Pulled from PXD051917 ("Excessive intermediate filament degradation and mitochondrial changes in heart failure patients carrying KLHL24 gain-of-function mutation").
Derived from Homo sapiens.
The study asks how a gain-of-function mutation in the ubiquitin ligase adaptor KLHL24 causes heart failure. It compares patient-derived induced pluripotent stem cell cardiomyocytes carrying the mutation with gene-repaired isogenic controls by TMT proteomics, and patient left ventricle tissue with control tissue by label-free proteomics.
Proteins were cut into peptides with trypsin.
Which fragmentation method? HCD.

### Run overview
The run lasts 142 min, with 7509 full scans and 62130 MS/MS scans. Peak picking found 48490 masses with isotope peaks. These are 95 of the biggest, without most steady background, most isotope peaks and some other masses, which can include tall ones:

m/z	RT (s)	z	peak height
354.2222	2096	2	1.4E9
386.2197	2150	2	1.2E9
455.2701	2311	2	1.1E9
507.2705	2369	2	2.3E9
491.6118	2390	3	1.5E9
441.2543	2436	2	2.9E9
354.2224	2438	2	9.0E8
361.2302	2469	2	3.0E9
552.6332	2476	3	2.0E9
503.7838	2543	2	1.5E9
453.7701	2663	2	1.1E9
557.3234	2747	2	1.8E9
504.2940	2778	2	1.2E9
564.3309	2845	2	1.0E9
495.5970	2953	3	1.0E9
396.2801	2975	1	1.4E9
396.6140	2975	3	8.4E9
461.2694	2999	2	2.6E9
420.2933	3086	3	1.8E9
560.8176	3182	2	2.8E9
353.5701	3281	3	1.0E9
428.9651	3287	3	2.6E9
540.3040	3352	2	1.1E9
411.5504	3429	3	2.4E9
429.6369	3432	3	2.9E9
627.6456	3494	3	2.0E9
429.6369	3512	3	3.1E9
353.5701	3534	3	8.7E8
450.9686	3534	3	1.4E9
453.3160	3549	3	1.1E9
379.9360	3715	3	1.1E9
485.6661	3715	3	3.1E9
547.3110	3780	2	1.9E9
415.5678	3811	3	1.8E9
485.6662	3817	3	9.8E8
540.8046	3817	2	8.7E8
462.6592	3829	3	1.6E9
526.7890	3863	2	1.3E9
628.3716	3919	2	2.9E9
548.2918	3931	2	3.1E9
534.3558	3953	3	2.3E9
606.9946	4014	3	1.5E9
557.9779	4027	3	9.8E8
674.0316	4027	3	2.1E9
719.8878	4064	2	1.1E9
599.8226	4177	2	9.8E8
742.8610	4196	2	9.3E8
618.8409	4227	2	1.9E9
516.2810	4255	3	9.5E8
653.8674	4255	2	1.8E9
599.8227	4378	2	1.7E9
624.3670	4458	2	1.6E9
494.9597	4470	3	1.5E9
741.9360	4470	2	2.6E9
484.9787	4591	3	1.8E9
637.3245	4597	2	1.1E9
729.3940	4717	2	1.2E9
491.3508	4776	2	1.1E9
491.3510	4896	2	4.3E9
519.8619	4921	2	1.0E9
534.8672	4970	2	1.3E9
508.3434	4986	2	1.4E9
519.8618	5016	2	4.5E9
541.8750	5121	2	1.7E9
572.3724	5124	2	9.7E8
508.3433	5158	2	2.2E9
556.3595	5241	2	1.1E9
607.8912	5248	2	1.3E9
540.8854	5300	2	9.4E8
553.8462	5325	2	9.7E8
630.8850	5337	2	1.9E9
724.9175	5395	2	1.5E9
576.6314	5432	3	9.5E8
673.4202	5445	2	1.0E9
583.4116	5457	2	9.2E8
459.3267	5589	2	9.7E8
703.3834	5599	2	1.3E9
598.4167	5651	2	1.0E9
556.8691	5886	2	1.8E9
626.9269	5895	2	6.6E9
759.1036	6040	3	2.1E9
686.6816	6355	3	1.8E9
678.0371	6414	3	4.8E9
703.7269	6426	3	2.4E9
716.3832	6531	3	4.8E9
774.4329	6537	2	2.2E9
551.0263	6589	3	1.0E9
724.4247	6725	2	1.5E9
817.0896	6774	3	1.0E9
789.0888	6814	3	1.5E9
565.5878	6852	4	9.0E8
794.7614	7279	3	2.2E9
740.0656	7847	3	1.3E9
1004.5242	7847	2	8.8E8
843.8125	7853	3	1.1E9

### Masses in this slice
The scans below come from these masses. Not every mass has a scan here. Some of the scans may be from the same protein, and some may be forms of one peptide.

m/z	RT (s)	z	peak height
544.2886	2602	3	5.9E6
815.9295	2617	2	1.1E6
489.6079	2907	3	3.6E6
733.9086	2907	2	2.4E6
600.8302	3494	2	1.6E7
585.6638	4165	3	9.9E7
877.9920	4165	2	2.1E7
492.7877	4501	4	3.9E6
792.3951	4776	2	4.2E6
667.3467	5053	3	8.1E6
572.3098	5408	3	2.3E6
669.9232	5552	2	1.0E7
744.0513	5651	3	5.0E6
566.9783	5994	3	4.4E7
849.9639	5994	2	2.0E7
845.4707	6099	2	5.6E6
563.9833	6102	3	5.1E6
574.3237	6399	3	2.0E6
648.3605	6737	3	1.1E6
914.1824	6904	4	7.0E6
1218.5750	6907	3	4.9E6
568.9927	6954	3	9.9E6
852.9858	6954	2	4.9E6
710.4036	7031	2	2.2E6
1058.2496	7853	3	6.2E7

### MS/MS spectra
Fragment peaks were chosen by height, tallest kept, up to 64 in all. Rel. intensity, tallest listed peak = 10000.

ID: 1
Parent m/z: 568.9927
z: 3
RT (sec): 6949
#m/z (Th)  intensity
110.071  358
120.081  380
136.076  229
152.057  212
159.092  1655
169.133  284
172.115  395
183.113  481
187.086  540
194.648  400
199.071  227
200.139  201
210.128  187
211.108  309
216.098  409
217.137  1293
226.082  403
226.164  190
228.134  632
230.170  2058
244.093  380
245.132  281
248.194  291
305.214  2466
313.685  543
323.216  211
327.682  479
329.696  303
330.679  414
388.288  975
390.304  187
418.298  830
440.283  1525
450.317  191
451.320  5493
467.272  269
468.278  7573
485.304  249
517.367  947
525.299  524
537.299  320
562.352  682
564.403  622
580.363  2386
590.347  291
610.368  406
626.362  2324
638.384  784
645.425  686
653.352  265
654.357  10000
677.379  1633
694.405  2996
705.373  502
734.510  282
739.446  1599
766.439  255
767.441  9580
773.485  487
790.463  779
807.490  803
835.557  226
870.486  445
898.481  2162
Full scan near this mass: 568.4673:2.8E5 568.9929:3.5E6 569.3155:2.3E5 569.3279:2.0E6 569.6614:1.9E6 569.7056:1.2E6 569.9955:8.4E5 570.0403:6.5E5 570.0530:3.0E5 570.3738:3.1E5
Peak annotations: 451.320: y(1), 226.164: y(1) 2+, 580.363: y(2), 694.405: y(3), 807.490: y(4), 468.278: b(1), 654.357: b(2), 767.441: b(3), 898.481: b(4), 562.352: y(2)-H2O, 677.379: y(3)-NH3, 790.463: y(4)-NH3, 440.283: a(1), 626.362: a(2), 739.446: a(3), 870.486: a(4), 200.139: int(LN-CO), 216.098: int(NE-CO), 217.137: int(LM-CO), 226.082: int(NE-H2O), 228.134: int(LN), 244.093: int(NE), 245.132: int(LM), 136.076: Imm-Y, 159.092: Imm-W, 305.214: tag ion
Best match: [+304.2071]-YWLMLNEK[+304.2071] (0.99)
Probably mixed in: [+304.2071]-IVQQVTGILK[+304.2071] (3+), giving 517.367: b(2), 564.403: y(2), 645.425: b(3), 734.510: y(4), 773.485: b(4), 835.557: y(5)

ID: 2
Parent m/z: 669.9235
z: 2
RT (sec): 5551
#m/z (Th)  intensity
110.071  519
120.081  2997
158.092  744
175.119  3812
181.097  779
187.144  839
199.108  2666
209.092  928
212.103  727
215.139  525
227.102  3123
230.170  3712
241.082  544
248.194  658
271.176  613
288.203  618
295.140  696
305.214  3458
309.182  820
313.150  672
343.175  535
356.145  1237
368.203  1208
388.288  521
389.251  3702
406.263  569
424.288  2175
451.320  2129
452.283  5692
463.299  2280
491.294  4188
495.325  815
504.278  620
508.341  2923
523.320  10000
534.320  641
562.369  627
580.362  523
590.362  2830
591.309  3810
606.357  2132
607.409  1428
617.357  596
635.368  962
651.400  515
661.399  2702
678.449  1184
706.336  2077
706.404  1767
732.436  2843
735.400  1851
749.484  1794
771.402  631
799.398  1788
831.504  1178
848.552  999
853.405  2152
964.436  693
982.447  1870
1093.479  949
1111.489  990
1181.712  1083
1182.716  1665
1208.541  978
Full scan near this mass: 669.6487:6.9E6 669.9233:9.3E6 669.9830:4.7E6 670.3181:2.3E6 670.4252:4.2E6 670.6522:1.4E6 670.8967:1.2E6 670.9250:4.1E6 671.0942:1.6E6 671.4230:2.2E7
Peak annotations: 451.320: y(1), 508.341: y(2), 607.409: y(3), 678.449: y(4), 749.484: y(5), 848.552: y(6), 491.294: b(1), 590.362: b(2), 661.399: b(3), 732.436: b(4), 831.504: b(5), 463.299: a(1), 562.369: a(2), 305.214: tag ion
Best match: [+304.2071]-WVAAVGK[+304.2071] (0.99)
Probably mixed in: [+304.2071]-FAM[+15.9949]EPEEFDSDTLR (3+), giving 175.119: y(1), 288.203: y(2), 389.251: y(3), 504.278: y(4), 523.320: b(2), 591.309: y(5), 706.336: y(6), 799.398: b(4), 853.405: y(7), 982.447: y(8), 1111.489: y(9), 1208.541: y(10)

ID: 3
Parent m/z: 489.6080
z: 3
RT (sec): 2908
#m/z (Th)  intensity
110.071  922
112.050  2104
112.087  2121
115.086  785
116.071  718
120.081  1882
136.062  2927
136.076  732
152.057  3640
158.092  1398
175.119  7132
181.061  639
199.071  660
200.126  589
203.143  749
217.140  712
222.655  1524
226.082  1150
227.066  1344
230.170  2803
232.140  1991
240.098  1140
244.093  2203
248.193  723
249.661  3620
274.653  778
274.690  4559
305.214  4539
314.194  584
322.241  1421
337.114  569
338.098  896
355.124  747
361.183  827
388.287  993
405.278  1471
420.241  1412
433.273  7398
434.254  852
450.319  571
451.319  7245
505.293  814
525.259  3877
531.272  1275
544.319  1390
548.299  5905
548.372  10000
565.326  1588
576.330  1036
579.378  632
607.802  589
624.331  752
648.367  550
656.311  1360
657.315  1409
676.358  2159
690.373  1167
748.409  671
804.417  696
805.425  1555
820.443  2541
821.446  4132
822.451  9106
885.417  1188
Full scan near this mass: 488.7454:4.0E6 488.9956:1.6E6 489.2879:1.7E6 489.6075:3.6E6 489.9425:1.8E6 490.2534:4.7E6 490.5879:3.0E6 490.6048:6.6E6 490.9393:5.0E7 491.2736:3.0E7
Peak annotations: 451.319: y(1), 548.372: y(2), 274.690: y(2) 2+, 433.273: b(1), 548.299: b(2), 676.358: b(3), 804.417: b(4), 531.272: b(2)-NH3, 405.278: a(1), 648.367: a(3), 305.214: tag ion
Best match: [+304.2071]-QDQQDPK[+304.2071] (0.99)

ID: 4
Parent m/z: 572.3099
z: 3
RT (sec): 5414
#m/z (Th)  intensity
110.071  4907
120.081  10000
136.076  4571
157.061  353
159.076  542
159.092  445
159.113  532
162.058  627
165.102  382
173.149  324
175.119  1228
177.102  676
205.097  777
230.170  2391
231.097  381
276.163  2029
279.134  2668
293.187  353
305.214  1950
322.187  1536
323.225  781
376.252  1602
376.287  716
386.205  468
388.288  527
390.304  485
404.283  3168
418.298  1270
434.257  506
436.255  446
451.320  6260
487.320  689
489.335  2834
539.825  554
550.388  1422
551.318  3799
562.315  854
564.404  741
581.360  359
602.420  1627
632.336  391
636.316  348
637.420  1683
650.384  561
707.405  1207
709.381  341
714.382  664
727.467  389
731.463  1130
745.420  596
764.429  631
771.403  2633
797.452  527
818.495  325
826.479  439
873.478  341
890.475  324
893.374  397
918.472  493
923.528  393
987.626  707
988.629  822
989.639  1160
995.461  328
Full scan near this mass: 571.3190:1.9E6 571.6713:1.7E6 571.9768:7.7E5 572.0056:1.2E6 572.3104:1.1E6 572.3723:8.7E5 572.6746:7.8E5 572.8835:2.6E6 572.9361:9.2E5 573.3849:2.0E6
Peak annotations: 451.320: y(1), 550.388: y(2), 637.420: y(3), 797.452: y(4), 404.283: b(1), 551.318: b(2), 714.382: b(3), 771.403: b(4), 918.472: b(5), 487.320: b(2)-CH4SO, 650.384: b(3)-CH4SO, 707.405: b(4)-CH4SO, 376.287: a(1), 890.475: a(5), 177.102: int(GF-CO), 205.097: int(GF), 120.081: Imm-F, 136.076: Imm-Y, 305.214: tag ion
Best match: [+304.2071]-VM[+15.9949]YGFC[+57.0215]SVK[+304.2071] (0.99)

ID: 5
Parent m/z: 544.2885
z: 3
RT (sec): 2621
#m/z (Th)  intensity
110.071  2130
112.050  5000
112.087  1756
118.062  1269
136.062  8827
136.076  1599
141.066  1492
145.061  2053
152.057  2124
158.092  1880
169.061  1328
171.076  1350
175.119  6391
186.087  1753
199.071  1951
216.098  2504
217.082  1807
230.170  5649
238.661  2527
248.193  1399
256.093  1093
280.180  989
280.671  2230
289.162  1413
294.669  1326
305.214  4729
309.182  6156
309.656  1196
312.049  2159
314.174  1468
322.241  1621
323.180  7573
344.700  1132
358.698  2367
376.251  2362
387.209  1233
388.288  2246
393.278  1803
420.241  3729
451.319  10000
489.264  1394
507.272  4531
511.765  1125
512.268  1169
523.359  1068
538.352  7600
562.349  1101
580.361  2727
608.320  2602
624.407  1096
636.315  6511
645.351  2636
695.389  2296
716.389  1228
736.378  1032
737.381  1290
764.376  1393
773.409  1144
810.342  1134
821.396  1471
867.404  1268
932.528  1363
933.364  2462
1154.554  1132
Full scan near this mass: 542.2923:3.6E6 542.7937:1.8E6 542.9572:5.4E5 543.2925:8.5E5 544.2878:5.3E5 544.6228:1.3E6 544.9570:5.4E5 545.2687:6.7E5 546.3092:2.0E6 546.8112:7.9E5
Peak annotations: 451.319: y(1), 538.352: y(2), 420.241: b(1), 507.272: b(2), 636.315: b(3), 764.376: b(4), 821.396: b(5), 489.264: b(2)-H2O, 608.320: a(3), 736.378: a(4), 305.214: tag ion
Best match: [+304.2071]-DSEQGSGQSK[+304.2071] (0.99)

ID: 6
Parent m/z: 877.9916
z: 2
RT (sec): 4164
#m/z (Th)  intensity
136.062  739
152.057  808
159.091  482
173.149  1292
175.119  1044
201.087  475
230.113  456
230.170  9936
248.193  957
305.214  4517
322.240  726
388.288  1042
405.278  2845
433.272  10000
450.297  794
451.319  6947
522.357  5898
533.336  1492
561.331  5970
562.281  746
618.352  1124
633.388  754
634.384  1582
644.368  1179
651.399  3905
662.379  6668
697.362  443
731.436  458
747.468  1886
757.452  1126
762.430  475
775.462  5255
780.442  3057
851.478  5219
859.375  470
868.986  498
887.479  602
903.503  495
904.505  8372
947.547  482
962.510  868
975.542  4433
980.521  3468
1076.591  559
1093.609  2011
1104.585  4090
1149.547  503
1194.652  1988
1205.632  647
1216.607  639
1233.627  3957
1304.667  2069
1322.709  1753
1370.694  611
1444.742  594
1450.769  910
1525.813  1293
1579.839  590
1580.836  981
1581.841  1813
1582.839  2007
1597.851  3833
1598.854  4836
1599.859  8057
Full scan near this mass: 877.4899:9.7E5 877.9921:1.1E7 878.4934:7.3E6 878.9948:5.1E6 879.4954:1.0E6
Peak annotations: 451.319: y(1), 522.357: y(2), 651.399: y(3), 780.442: y(4), 851.478: y(5), 980.521: y(6), 1093.609: y(7), 1194.652: y(8), 1322.709: y(9), 433.272: b(1), 561.331: b(2), 662.379: b(3), 775.462: b(4), 904.505: b(5), 975.542: b(6), 1104.585: b(7), 1233.627: b(8), 1304.667: b(9), 633.388: y(3)-H2O, 762.430: y(4)-H2O, 962.510: y(6)-H2O, 644.368: b(3)-H2O, 757.452: b(4)-H2O, 887.479: b(5)-NH3, 1216.607: b(8)-NH3, 405.278: a(1), 533.336: a(2), 634.384: a(3), 747.468: a(4), 947.547: a(6), 1076.591: a(7), 1205.632: a(8), 868.986: precursor-H2O 2+, 201.087: int(EA), 230.113: int(QT), 305.214: tag ion
Best match: [+304.2071]-QQTLEAEEAK[+304.2071] (0.99)

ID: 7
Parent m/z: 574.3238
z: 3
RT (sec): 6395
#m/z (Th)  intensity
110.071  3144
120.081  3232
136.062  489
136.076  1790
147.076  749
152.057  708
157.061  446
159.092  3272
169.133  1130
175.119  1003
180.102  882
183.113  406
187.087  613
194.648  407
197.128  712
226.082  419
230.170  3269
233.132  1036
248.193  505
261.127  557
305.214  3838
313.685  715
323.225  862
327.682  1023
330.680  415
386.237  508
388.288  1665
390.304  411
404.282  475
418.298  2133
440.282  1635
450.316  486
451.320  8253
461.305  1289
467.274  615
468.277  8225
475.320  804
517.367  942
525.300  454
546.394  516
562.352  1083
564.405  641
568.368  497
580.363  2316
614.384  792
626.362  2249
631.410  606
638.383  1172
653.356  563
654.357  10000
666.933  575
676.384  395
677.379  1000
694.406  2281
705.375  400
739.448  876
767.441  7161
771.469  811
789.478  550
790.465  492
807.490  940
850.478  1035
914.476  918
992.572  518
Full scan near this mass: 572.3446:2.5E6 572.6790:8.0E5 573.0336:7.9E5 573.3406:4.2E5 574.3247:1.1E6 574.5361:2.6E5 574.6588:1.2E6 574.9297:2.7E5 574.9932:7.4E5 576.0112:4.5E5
Relative to scan 1, the neutral mass is about 15.99 Da heavier. The peaks in common include that scan's b(1), b(2), b(3), y(1), y(2), y(3) and y(4). Shifted by that mass: scan 1's b(4) to 914.476.
Peak annotations: 451.320: y(1), 580.363: y(2), 694.406: y(3), 807.490: y(4), 468.277: b(1), 654.357: b(2), 767.441: b(3), 914.476: b(4), 562.352: y(2)-H2O, 677.379: y(3)-NH3, 789.478: y(4)-H2O, 790.465: y(4)-NH3, 525.300: y(6)-H2O 2+, 850.478: b(4)-CH4SO, 440.282: a(1), 626.362: a(2), 739.448: a(3), 233.132: int(LM[+15.9949]-CO), 261.127: int(LM[+15.9949]), 136.076: Imm-Y, 159.092: Imm-W, 305.214: tag ion
Best match: [+304.2071]-YWLM[+15.9949]LNEK[+304.2071] (0.99)

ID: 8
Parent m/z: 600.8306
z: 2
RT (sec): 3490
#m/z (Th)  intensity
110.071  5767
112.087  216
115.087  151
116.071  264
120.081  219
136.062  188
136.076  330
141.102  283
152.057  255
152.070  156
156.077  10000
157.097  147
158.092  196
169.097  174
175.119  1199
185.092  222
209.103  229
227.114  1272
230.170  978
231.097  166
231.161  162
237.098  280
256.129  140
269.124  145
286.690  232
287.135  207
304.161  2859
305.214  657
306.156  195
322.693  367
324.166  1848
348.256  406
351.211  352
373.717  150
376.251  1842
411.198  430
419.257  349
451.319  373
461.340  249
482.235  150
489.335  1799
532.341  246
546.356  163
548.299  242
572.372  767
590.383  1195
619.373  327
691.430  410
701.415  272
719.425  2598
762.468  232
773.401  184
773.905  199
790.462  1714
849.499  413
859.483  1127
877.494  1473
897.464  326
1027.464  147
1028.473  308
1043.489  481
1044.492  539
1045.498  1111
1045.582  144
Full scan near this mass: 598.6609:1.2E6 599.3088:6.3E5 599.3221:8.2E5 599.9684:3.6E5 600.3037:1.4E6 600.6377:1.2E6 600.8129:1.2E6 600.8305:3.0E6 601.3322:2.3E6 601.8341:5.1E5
Peak annotations: 156.077: y(1), 227.114: y(2), 324.166: y(3), 411.198: y(4), 482.235: y(5), 376.251: b(1), 489.335: b(2), 590.383: b(3), 719.425: b(4), 790.462: b(5), 877.494: b(6), 1045.582: b(8), 209.103: y(2)-H2O, 306.156: y(3)-H2O, 572.372: b(3)-H2O, 701.415: b(4)-H2O, 859.483: b(6)-H2O, 348.256: a(1), 461.340: a(2), 691.430: a(4), 762.468: a(5), 849.499: a(6), 141.102: int(PA-CO), 157.097: int(SP-CO), 169.097: int(PA), 185.092: int(SP), 231.097: int(TE), 256.129: int(ASP), 110.071: Imm-H, 305.214: tag ion
Best match: [+304.2071]-AITEASPAH (0.99)

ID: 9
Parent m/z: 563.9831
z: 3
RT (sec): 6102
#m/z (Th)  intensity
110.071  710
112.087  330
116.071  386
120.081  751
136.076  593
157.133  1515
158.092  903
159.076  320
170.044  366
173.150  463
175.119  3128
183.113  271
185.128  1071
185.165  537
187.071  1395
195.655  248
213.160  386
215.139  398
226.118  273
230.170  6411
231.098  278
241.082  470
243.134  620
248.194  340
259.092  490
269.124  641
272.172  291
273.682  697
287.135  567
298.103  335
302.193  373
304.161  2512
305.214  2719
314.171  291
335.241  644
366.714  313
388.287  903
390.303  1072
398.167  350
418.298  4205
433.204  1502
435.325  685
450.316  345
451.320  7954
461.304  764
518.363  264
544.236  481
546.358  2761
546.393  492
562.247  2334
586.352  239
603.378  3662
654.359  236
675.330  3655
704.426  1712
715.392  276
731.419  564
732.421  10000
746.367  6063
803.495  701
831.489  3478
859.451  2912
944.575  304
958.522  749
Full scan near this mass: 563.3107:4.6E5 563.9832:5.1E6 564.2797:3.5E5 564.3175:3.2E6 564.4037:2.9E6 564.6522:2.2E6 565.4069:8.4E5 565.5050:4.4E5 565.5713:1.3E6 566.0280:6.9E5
Peak annotations: 175.119: y(1), 304.161: y(2), 433.204: y(3), 562.247: y(4), 675.330: y(5), 746.367: y(6), 859.451: y(7), 958.522: y(8), 418.298: b(1), 546.358: b(2), 603.378: b(3), 732.421: b(4), 831.489: b(5), 944.575: b(6), 158.092: y(1)-NH3, 287.135: y(2)-NH3, 544.236: y(4)-H2O, 586.352: b(3)-NH3, 715.392: b(4)-NH3, 390.303: a(1), 518.363: a(2), 704.426: a(4), 803.495: a(5), 157.133: int(LA-CO), 159.076: int(GE-CO), 185.128: int(LA), 185.165: int(VL-CO), 187.071: int(GE), 213.160: int(VL), 215.139: int(LE-CO), 231.098: int(EE-CO), 241.082: int(EE-H2O), 243.134: int(LE), 259.092: int(EE), 314.171: int(ALE), 112.087: Imm-R-NH3, 305.214: tag ion
Best match: [+304.2071]-LQGEVLALEEER (0.99)

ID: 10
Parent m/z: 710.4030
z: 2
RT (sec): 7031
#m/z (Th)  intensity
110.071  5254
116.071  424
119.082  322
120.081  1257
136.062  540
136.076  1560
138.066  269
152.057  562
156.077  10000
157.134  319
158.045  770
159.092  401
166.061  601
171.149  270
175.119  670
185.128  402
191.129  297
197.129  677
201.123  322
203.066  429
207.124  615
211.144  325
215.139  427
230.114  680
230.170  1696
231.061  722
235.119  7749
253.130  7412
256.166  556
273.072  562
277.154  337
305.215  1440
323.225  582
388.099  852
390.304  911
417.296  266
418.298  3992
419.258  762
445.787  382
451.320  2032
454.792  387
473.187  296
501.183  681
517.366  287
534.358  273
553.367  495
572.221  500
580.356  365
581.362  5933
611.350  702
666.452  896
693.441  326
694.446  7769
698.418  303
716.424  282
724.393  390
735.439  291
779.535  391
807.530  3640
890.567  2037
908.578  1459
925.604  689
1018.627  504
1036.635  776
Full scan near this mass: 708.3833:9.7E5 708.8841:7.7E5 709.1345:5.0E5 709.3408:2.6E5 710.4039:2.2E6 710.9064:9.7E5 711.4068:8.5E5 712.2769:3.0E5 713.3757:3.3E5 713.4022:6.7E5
Peak annotations: 156.077: y(1), 253.130: y(2), 418.298: b(1), 581.362: b(2), 694.446: b(3), 807.530: b(4), 908.578: b(5), 1036.635: b(6), 138.066: y(1)-H2O, 235.119: y(2)-H2O, 890.567: b(5)-H2O, 1018.627: b(6)-H2O, 390.304: a(1), 553.367: a(2), 666.452: a(3), 779.535: a(4), 197.129: int(LT-H2O), 215.139: int(LT), 230.114: int(TQ), 277.154: int(YL), 110.071: Imm-H, 136.076: Imm-Y, 305.215: tag ion
Best match: [+304.2071]-LYLLTQMPH (0.99)

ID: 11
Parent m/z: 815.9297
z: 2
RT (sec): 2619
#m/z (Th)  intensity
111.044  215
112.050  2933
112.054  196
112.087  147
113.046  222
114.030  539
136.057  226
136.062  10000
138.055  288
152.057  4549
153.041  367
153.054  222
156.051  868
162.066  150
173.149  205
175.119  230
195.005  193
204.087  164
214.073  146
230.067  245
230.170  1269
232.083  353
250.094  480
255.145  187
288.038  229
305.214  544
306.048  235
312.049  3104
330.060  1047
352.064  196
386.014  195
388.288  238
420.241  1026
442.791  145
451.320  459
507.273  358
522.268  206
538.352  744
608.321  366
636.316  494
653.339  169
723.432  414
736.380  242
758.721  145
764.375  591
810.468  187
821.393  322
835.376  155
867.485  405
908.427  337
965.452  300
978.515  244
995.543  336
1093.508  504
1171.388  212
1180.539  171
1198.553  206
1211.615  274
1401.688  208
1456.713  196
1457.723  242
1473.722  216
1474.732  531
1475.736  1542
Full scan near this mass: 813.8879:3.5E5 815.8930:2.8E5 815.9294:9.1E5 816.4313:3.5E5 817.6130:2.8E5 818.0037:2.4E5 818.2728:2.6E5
The same neutral mass as scan 5, in a different charge state and at about the same time. The peaks in common include that scan's b(1), b(2), b(3), b(4), b(5), y(1) and y(2).
Peak annotations: 451.320: y(1), 538.352: y(2), 723.432: y(4), 810.468: y(5), 867.485: y(6), 995.543: y(7), 1211.615: y(9), 420.241: b(1), 507.273: b(2), 636.316: b(3), 764.375: b(4), 821.393: b(5), 908.427: b(6), 965.452: b(7), 1093.508: b(8), 1180.539: b(9), 978.515: y(7)-NH3, 608.321: a(3), 736.380: a(4), 305.214: tag ion
Best match: [+304.2071]-DSEQGSGQSK[+304.2071] (0.99)

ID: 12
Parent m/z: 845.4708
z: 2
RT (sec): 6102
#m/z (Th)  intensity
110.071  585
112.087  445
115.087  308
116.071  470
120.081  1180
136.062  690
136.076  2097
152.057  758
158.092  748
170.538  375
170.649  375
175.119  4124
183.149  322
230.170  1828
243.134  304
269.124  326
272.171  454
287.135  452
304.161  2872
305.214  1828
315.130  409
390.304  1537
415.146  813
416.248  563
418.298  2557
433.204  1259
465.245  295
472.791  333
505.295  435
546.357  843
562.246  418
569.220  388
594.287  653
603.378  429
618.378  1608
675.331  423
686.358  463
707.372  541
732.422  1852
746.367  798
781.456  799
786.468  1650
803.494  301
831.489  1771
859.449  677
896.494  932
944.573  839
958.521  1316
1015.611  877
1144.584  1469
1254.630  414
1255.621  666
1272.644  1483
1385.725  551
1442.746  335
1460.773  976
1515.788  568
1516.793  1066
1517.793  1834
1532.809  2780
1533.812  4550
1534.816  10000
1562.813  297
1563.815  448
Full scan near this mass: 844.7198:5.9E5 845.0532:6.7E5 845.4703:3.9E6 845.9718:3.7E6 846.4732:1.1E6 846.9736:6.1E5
The same neutral mass as scan 9, at another charge and at about the same time. Shared peaks include that scan's y(1), y(2), y(3), y(4), y(5), y(6), y(7) and y(8).
Peak annotations: 175.119: y(1), 304.161: y(2), 433.204: y(3), 562.246: y(4), 675.331: y(5), 746.367: y(6), 859.449: y(7), 958.521: y(8), 1144.584: y(10), 1272.644: y(11), 418.298: b(1), 546.357: b(2), 603.378: b(3), 732.422: b(4), 831.489: b(5), 944.573: b(6), 1015.611: b(7), 158.092: y(1)-NH3, 287.135: y(2)-NH3, 1254.630: y(11)-H2O, 1255.621: y(11)-NH3, 390.304: a(1), 803.494: a(5), 315.130: int(QGE), 112.087: Imm-R-NH3, 305.214: tag ion
Best match: [+304.2071]-LQGEVLALEEER (0.99)

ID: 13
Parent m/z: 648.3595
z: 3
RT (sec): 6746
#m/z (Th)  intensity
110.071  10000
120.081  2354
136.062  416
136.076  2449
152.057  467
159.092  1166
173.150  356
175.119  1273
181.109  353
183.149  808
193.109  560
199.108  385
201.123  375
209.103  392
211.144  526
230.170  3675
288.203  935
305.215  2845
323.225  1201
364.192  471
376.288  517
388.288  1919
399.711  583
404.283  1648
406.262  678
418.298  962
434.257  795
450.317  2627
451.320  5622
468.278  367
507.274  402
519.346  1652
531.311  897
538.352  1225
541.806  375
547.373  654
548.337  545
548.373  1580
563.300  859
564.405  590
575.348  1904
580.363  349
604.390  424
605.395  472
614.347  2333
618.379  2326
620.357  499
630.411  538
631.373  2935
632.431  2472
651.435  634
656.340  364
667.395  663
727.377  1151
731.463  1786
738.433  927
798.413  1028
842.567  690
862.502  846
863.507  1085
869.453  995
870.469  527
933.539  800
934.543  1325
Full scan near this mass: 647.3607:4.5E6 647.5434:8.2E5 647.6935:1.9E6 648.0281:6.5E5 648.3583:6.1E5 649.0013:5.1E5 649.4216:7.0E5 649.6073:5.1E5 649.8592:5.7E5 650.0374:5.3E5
Peak annotations: 451.320: y(1), 538.352: y(2), 651.435: y(3), 468.278: b(1), 656.340: b(3), 727.377: b(4), 798.413: b(5), 869.453: b(6), 136.076: Imm-Y, 305.215: tag ion
Best match: [+304.2071]-YMGAAAM[+15.9949]YLISK[+304.2071] (0.99)
Probably mixed in: [+304.2071]-VVDLMAHMASK[+304.2071]E (3+), giving 580.363: y(2), 618.379: b(3), 667.395: y(3), 731.463: b(4), 738.433: y(4), 862.502: b(5), 933.539: b(6)

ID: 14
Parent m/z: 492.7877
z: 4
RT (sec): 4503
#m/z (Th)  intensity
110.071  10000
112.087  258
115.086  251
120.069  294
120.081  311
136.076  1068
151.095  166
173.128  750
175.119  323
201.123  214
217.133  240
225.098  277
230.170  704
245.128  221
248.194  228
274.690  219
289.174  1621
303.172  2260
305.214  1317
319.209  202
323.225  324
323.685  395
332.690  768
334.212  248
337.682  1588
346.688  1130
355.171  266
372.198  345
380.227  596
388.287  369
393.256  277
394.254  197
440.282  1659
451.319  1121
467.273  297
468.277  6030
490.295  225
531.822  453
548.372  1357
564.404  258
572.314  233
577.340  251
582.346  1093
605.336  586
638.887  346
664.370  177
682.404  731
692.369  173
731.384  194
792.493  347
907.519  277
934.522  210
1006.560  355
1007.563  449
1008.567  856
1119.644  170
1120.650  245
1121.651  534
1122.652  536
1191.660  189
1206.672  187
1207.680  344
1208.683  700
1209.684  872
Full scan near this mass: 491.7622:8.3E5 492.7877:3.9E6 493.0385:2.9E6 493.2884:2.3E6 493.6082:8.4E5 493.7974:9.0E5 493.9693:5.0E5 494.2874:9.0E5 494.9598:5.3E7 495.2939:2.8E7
Peak annotations: 451.319: y(1), 548.372: y(2), 274.690: y(2) 2+, 792.493: y(4), 531.822: y(7) 2+, 582.346: y(8) 2+, 638.887: y(9) 2+, 682.404: y(10) 2+, 468.277: b(1), 605.336: b(2), 303.172: b(2) 2+, 692.369: b(3), 346.688: b(3) 2+, 337.682: b(3)-H2O 2+, 440.282: a(1), 577.340: a(2), 664.370: a(3), 173.128: int(SL-CO), 201.123: int(SL), 217.133: int(PF-CO), 225.098: int(HS), 245.128: int(PF), 372.198: int(TGGR), 110.071: Imm-H, 112.087: Imm-R-NH3, 120.081: Imm-F, 136.076: Imm-Y, 305.214: tag ion
Best match: [+304.2071]-YHSLTGGRPFPK[+304.2071] (0.99)

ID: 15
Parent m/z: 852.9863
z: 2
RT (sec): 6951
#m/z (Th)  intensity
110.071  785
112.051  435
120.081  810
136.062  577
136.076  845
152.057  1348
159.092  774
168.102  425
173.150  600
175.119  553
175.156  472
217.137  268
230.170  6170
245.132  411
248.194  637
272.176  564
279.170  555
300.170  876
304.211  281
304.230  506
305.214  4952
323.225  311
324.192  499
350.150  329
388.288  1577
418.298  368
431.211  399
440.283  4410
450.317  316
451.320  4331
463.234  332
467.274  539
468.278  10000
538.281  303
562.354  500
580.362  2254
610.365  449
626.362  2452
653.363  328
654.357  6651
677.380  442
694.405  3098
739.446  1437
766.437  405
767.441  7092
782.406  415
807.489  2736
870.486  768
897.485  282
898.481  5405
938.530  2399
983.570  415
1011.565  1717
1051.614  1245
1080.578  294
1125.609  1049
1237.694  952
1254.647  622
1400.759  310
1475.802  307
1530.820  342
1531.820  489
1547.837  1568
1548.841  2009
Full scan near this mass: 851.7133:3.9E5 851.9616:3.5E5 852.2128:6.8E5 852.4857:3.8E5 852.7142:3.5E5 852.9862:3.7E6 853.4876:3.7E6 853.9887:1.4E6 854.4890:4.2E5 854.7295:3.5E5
Same neutral mass as scan 1, in a different charge state and at about the same time. The peaks in common include scan 1's b(1), b(2), b(3), b(4), y(1), y(2), y(3) and y(4).
Peak annotations: 451.320: y(1), 580.362: y(2), 694.405: y(3), 807.489: y(4), 938.530: y(5), 1051.614: y(6), 1237.694: y(7), 468.278: b(1), 654.357: b(2), 767.441: b(3), 898.481: b(4), 1011.565: b(5), 1125.609: b(6), 1254.647: b(7), 562.354: y(2)-H2O, 677.380: y(3)-NH3, 440.283: a(1), 626.362: a(2), 739.446: a(3), 870.486: a(4), 983.570: a(5), 217.137: int(LM-CO), 245.132: int(LM), 272.176: int(WL-CO), 300.170: int(WL), 431.211: int(WLM), 136.076: Imm-Y, 159.092: Imm-W, 305.214: tag ion
Best match: [+304.2071]-YWLMLNEK[+304.2071] (0.99)

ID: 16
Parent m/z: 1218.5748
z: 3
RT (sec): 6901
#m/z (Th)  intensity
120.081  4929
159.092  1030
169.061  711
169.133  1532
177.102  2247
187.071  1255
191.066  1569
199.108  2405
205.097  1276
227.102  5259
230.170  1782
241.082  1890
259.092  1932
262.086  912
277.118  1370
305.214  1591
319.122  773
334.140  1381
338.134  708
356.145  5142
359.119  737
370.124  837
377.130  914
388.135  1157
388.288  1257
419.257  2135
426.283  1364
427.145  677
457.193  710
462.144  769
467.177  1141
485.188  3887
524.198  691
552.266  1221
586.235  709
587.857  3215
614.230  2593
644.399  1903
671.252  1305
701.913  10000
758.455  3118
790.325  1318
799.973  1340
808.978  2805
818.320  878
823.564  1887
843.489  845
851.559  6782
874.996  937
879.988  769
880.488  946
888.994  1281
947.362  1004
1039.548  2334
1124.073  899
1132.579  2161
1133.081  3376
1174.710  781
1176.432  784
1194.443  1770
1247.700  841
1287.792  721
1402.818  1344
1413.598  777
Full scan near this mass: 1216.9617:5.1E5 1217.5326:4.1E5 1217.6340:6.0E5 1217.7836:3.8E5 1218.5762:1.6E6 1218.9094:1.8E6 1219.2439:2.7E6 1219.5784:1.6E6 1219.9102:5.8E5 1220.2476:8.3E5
Peak annotations: 191.066: y(2), 377.130: y(4), 524.198: y(5), 1194.443: y(11), 419.257: b(1), 851.559: b(2), 426.283: b(2) 2+, 1174.710: b(5), 587.857: b(5) 2+, 1287.792: b(6), 644.399: b(6) 2+, 1402.818: b(7), 701.913: b(7) 2+, 758.455: b(8) 2+, 808.978: b(9) 2+, 888.994: b(10) 2+, 1039.548: b(12) 2+, 1132.579: b(14) 2+, 359.119: y(4)-H2O, 1176.432: y(11)-H2O, 799.973: b(9)-H2O 2+, 879.988: b(10)-H2O 2+, 880.488: b(10)-NH3 2+, 1124.073: b(14)-NH3 2+, 823.564: a(2), 177.102: int(GF-CO), 187.071: int(DA), 199.108: int(PE-CO), 205.097: int(GF), 227.102: int(PE), 241.082: int(EE-H2O), 259.092: int(EE), 262.086: int(TC[+57.0215]), 277.118: int(FE), 334.140: int(EGF), 338.134: int(PEE-H2O), 356.145: int(PEE), 370.124: int(EEE-H2O), 388.135: int(EEE), 462.144: int(C[+57.0215]WD), 485.188: int(PEEE), 552.266: int(PPEID), 614.230: int(PEEEE), 671.252: int(PEEEEG), 120.081: Imm-F, 159.092: Imm-W, 305.214: tag ion, 1133.081: b(14) 2+ isotope
Best match: [+304.2071]-NK[+304.2071]PPEIDITC[+57.0215]WDADPVPEEEEGFEGGD (0.99)

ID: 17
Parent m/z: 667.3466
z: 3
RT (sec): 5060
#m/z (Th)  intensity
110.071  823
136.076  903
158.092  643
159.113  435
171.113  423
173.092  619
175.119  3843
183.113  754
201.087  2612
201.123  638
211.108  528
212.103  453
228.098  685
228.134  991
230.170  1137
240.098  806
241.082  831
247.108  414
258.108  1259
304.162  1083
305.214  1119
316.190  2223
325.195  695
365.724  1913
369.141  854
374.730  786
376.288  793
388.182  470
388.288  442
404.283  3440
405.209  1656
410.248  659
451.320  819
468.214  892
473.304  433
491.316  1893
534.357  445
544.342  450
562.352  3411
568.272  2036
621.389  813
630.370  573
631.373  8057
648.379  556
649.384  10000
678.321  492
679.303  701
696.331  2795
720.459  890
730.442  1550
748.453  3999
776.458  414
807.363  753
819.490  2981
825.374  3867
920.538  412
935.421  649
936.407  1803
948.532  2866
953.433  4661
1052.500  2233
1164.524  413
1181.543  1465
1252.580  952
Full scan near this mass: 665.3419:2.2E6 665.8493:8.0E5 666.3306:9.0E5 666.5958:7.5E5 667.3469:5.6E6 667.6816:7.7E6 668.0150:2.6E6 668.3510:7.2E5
Peak annotations: 175.119: y(1), 304.162: y(2), 405.209: y(3), 568.272: y(4), 696.331: y(5), 825.374: y(6), 953.433: y(7), 1052.500: y(8), 1181.543: y(9), 1252.580: y(10), 404.283: b(1), 491.316: b(2), 562.352: b(3), 649.384: b(4), 748.453: b(5), 819.490: b(6), 948.532: b(7), 158.092: y(1)-NH3, 388.182: y(3)-NH3, 678.321: y(5)-H2O, 679.303: y(5)-NH3, 807.363: y(6)-H2O, 935.421: y(7)-H2O, 936.407: y(7)-NH3, 468.214: y(7)-H2O 2+, 1164.524: y(9)-NH3, 473.304: b(2)-H2O, 544.342: b(3)-H2O, 631.373: b(4)-H2O, 730.442: b(5)-H2O, 376.288: a(1), 534.357: a(3), 621.389: a(4), 720.459: a(5), 920.538: a(7), 171.113: int(VA), 173.092: int(AE-CO), 201.087: int(AE), 228.134: int(VQ), 240.098: int(QE-H2O), 258.108: int(QE), 136.076: Imm-Y, 305.214: tag ion
Best match: [+304.2071]-VSASVAEVQEQYTER (0.99)

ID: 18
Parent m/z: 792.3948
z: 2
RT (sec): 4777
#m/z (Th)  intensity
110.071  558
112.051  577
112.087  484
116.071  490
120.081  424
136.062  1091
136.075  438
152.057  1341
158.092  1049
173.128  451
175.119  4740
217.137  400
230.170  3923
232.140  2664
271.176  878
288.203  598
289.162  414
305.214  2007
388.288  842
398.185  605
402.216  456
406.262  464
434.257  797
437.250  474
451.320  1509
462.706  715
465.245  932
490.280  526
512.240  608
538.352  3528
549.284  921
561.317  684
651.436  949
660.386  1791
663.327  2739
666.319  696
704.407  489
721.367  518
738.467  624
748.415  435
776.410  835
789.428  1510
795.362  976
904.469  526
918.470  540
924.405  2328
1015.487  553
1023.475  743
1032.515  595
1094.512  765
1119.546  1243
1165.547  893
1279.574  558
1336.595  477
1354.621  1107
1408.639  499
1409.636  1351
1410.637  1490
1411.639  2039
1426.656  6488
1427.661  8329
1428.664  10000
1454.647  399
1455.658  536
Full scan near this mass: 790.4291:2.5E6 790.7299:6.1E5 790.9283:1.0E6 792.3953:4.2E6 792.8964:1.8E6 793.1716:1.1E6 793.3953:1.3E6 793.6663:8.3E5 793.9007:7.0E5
Peak annotations: 175.119: y(1), 288.203: y(2), 490.280: y(4), 561.317: y(5), 660.386: y(6), 789.428: y(7), 918.470: y(8), 1032.515: y(9), 1119.546: y(10), 465.245: b(1), 666.319: b(3), 795.362: b(4), 924.405: b(5), 1023.475: b(6), 1094.512: b(7), 1165.547: b(8), 158.092: y(1)-NH3, 271.176: y(2)-NH3, 402.216: y(3)-NH3, 1015.487: y(9)-NH3, 437.250: a(1), 112.087: Imm-R-NH3, 305.214: tag ion
Best match: [+304.2071]-C[+57.0215]SNEEVAAMIR (0.99)

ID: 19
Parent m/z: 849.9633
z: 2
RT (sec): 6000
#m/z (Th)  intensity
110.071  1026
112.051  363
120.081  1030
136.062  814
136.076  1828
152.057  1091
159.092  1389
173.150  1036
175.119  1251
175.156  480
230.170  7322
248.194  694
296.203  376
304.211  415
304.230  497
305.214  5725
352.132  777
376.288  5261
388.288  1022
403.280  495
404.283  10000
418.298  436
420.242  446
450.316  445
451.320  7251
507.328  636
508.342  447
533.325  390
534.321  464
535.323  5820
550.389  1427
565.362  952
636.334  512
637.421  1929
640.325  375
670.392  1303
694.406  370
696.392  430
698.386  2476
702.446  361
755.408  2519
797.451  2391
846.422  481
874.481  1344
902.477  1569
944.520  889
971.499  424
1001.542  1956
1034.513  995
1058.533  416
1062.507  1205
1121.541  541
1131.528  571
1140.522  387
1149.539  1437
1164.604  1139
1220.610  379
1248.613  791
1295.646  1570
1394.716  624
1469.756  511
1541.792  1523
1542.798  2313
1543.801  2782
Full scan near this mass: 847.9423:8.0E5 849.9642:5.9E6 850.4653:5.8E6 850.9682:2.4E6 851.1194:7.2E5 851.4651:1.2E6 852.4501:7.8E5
Relative to scan 4, the neutral mass is about 16.00 Da lighter. The peaks in common include that scan's b(1), y(1), y(2), y(3) and y(4). Shifted by that mass: that scan's b(2) to 535.323, b(3) to 698.386, b(4) to 755.408, b(5) to 902.477.
Peak annotations: 451.320: y(1), 550.389: y(2), 637.421: y(3), 797.451: y(4), 944.520: y(5), 1001.542: y(6), 1164.604: y(7), 1295.646: y(8), 404.283: b(1), 535.323: b(2), 698.386: b(3), 755.408: b(4), 902.477: b(5), 1062.507: b(6), 1149.539: b(7), 1248.613: b(8), 1131.528: b(7)-H2O, 376.288: a(1), 507.328: a(2), 670.392: a(3), 874.481: a(5), 1034.513: a(6), 1121.541: a(7), 1220.610: a(8), 352.132: int(MYG), 120.081: Imm-F, 136.076: Imm-Y, 305.214: tag ion
Best match: [+304.2071]-VMYGFC[+57.0215]SVK[+304.2071] (0.99)

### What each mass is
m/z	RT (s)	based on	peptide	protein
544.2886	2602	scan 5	[+304.2071]-DSEQGSGQSK[+304.2071]	PRRC2B
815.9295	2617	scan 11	[+304.2071]-DSEQGSGQSK[+304.2071]	PRRC2B
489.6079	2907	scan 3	[+304.2071]-QDQQDPK[+304.2071]	PRRC2B
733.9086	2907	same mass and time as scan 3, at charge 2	[+304.2071]-QDQQDPK[+304.2071]	PRRC2B
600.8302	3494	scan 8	[+304.2071]-AITEASPAH	PTGES2
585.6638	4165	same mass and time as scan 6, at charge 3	[+304.2071]-QQTLEAEEAK[+304.2071]	DBN1
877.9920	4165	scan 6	[+304.2071]-QQTLEAEEAK[+304.2071]	DBN1
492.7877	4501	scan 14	[+304.2071]-YHSLTGGRPFPK[+304.2071]	PHLDB1
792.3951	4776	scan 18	[+304.2071]-C[+57.0215]SNEEVAAMIR	INF2
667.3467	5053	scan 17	[+304.2071]-VSASVAEVQEQYTER	INF2
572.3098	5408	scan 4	[+304.2071]-VM[+15.9949]YGFC[+57.0215]SVK[+304.2071]	DBN1
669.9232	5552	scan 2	[+304.2071]-WVAAVGK[+304.2071]	PTGES2
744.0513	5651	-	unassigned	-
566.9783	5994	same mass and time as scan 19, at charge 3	[+304.2071]-VMYGFC[+57.0215]SVK[+304.2071]	DBN1
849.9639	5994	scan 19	[+304.2071]-VMYGFC[+57.0215]SVK[+304.2071]	DBN1
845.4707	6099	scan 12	[+304.2071]-LQGEVLALEEER	PHLDB1
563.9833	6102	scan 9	[+304.2071]-LQGEVLALEEER	PHLDB1
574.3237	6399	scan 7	[+304.2071]-YWLM[+15.9949]LNEK[+304.2071]	PTGES2
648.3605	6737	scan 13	[+304.2071]-YMGAAAM[+15.9949]YLISK[+304.2071]	PTGES2
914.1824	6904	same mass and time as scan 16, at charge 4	[+304.2071]-NK[+304.2071]PPEIDITC[+57.0215]WDADPVPEEEEGFEGGD	DBN1
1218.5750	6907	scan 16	[+304.2071]-NK[+304.2071]PPEIDITC[+57.0215]WDADPVPEEEEGFEGGD	DBN1
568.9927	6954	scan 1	[+304.2071]-YWLMLNEK[+304.2071]	PTGES2
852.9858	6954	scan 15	[+304.2071]-YWLMLNEK[+304.2071]	PTGES2
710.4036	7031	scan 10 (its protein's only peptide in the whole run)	[+304.2071]-LYLLTQMPH	TCAF1 (rests on one peptide)
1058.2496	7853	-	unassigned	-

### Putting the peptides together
- Scans 1, 2, 7, 8, 13 and 15: 4 peptides of Prostaglandin E synthase 2 (PTGES2, Q9H7Z7). These scans cover residues 209-216, 280-291, 314-320 and 369-377 of its 377 residues.
- Scans 3, 5 and 11: 2 peptides of Protein PRRC2B (PRRC2B, Q5JSZ5). These scans cover residues 91-97 and 1726-1735 of its 2229 residues.
- Scans 4, 6, 16 and 19: 3 peptides of Drebrin (DBN1, Q16643). These scans cover residues 63-71, 239-248 and 623-649 of its 649 residues.
- Scans 9, 12 and 14: 2 peptides of Pleckstrin homology-like domain family B member 1 (PHLDB1, Q86UU1). These scans cover residues 709-720 and 894-905 of its 1377 residues.
- Scans 17 and 18: 2 peptides of Inverted formin-2 (INF2, Q27J81). These scans cover residues 650-660 and 854-868 of its 1249 residues.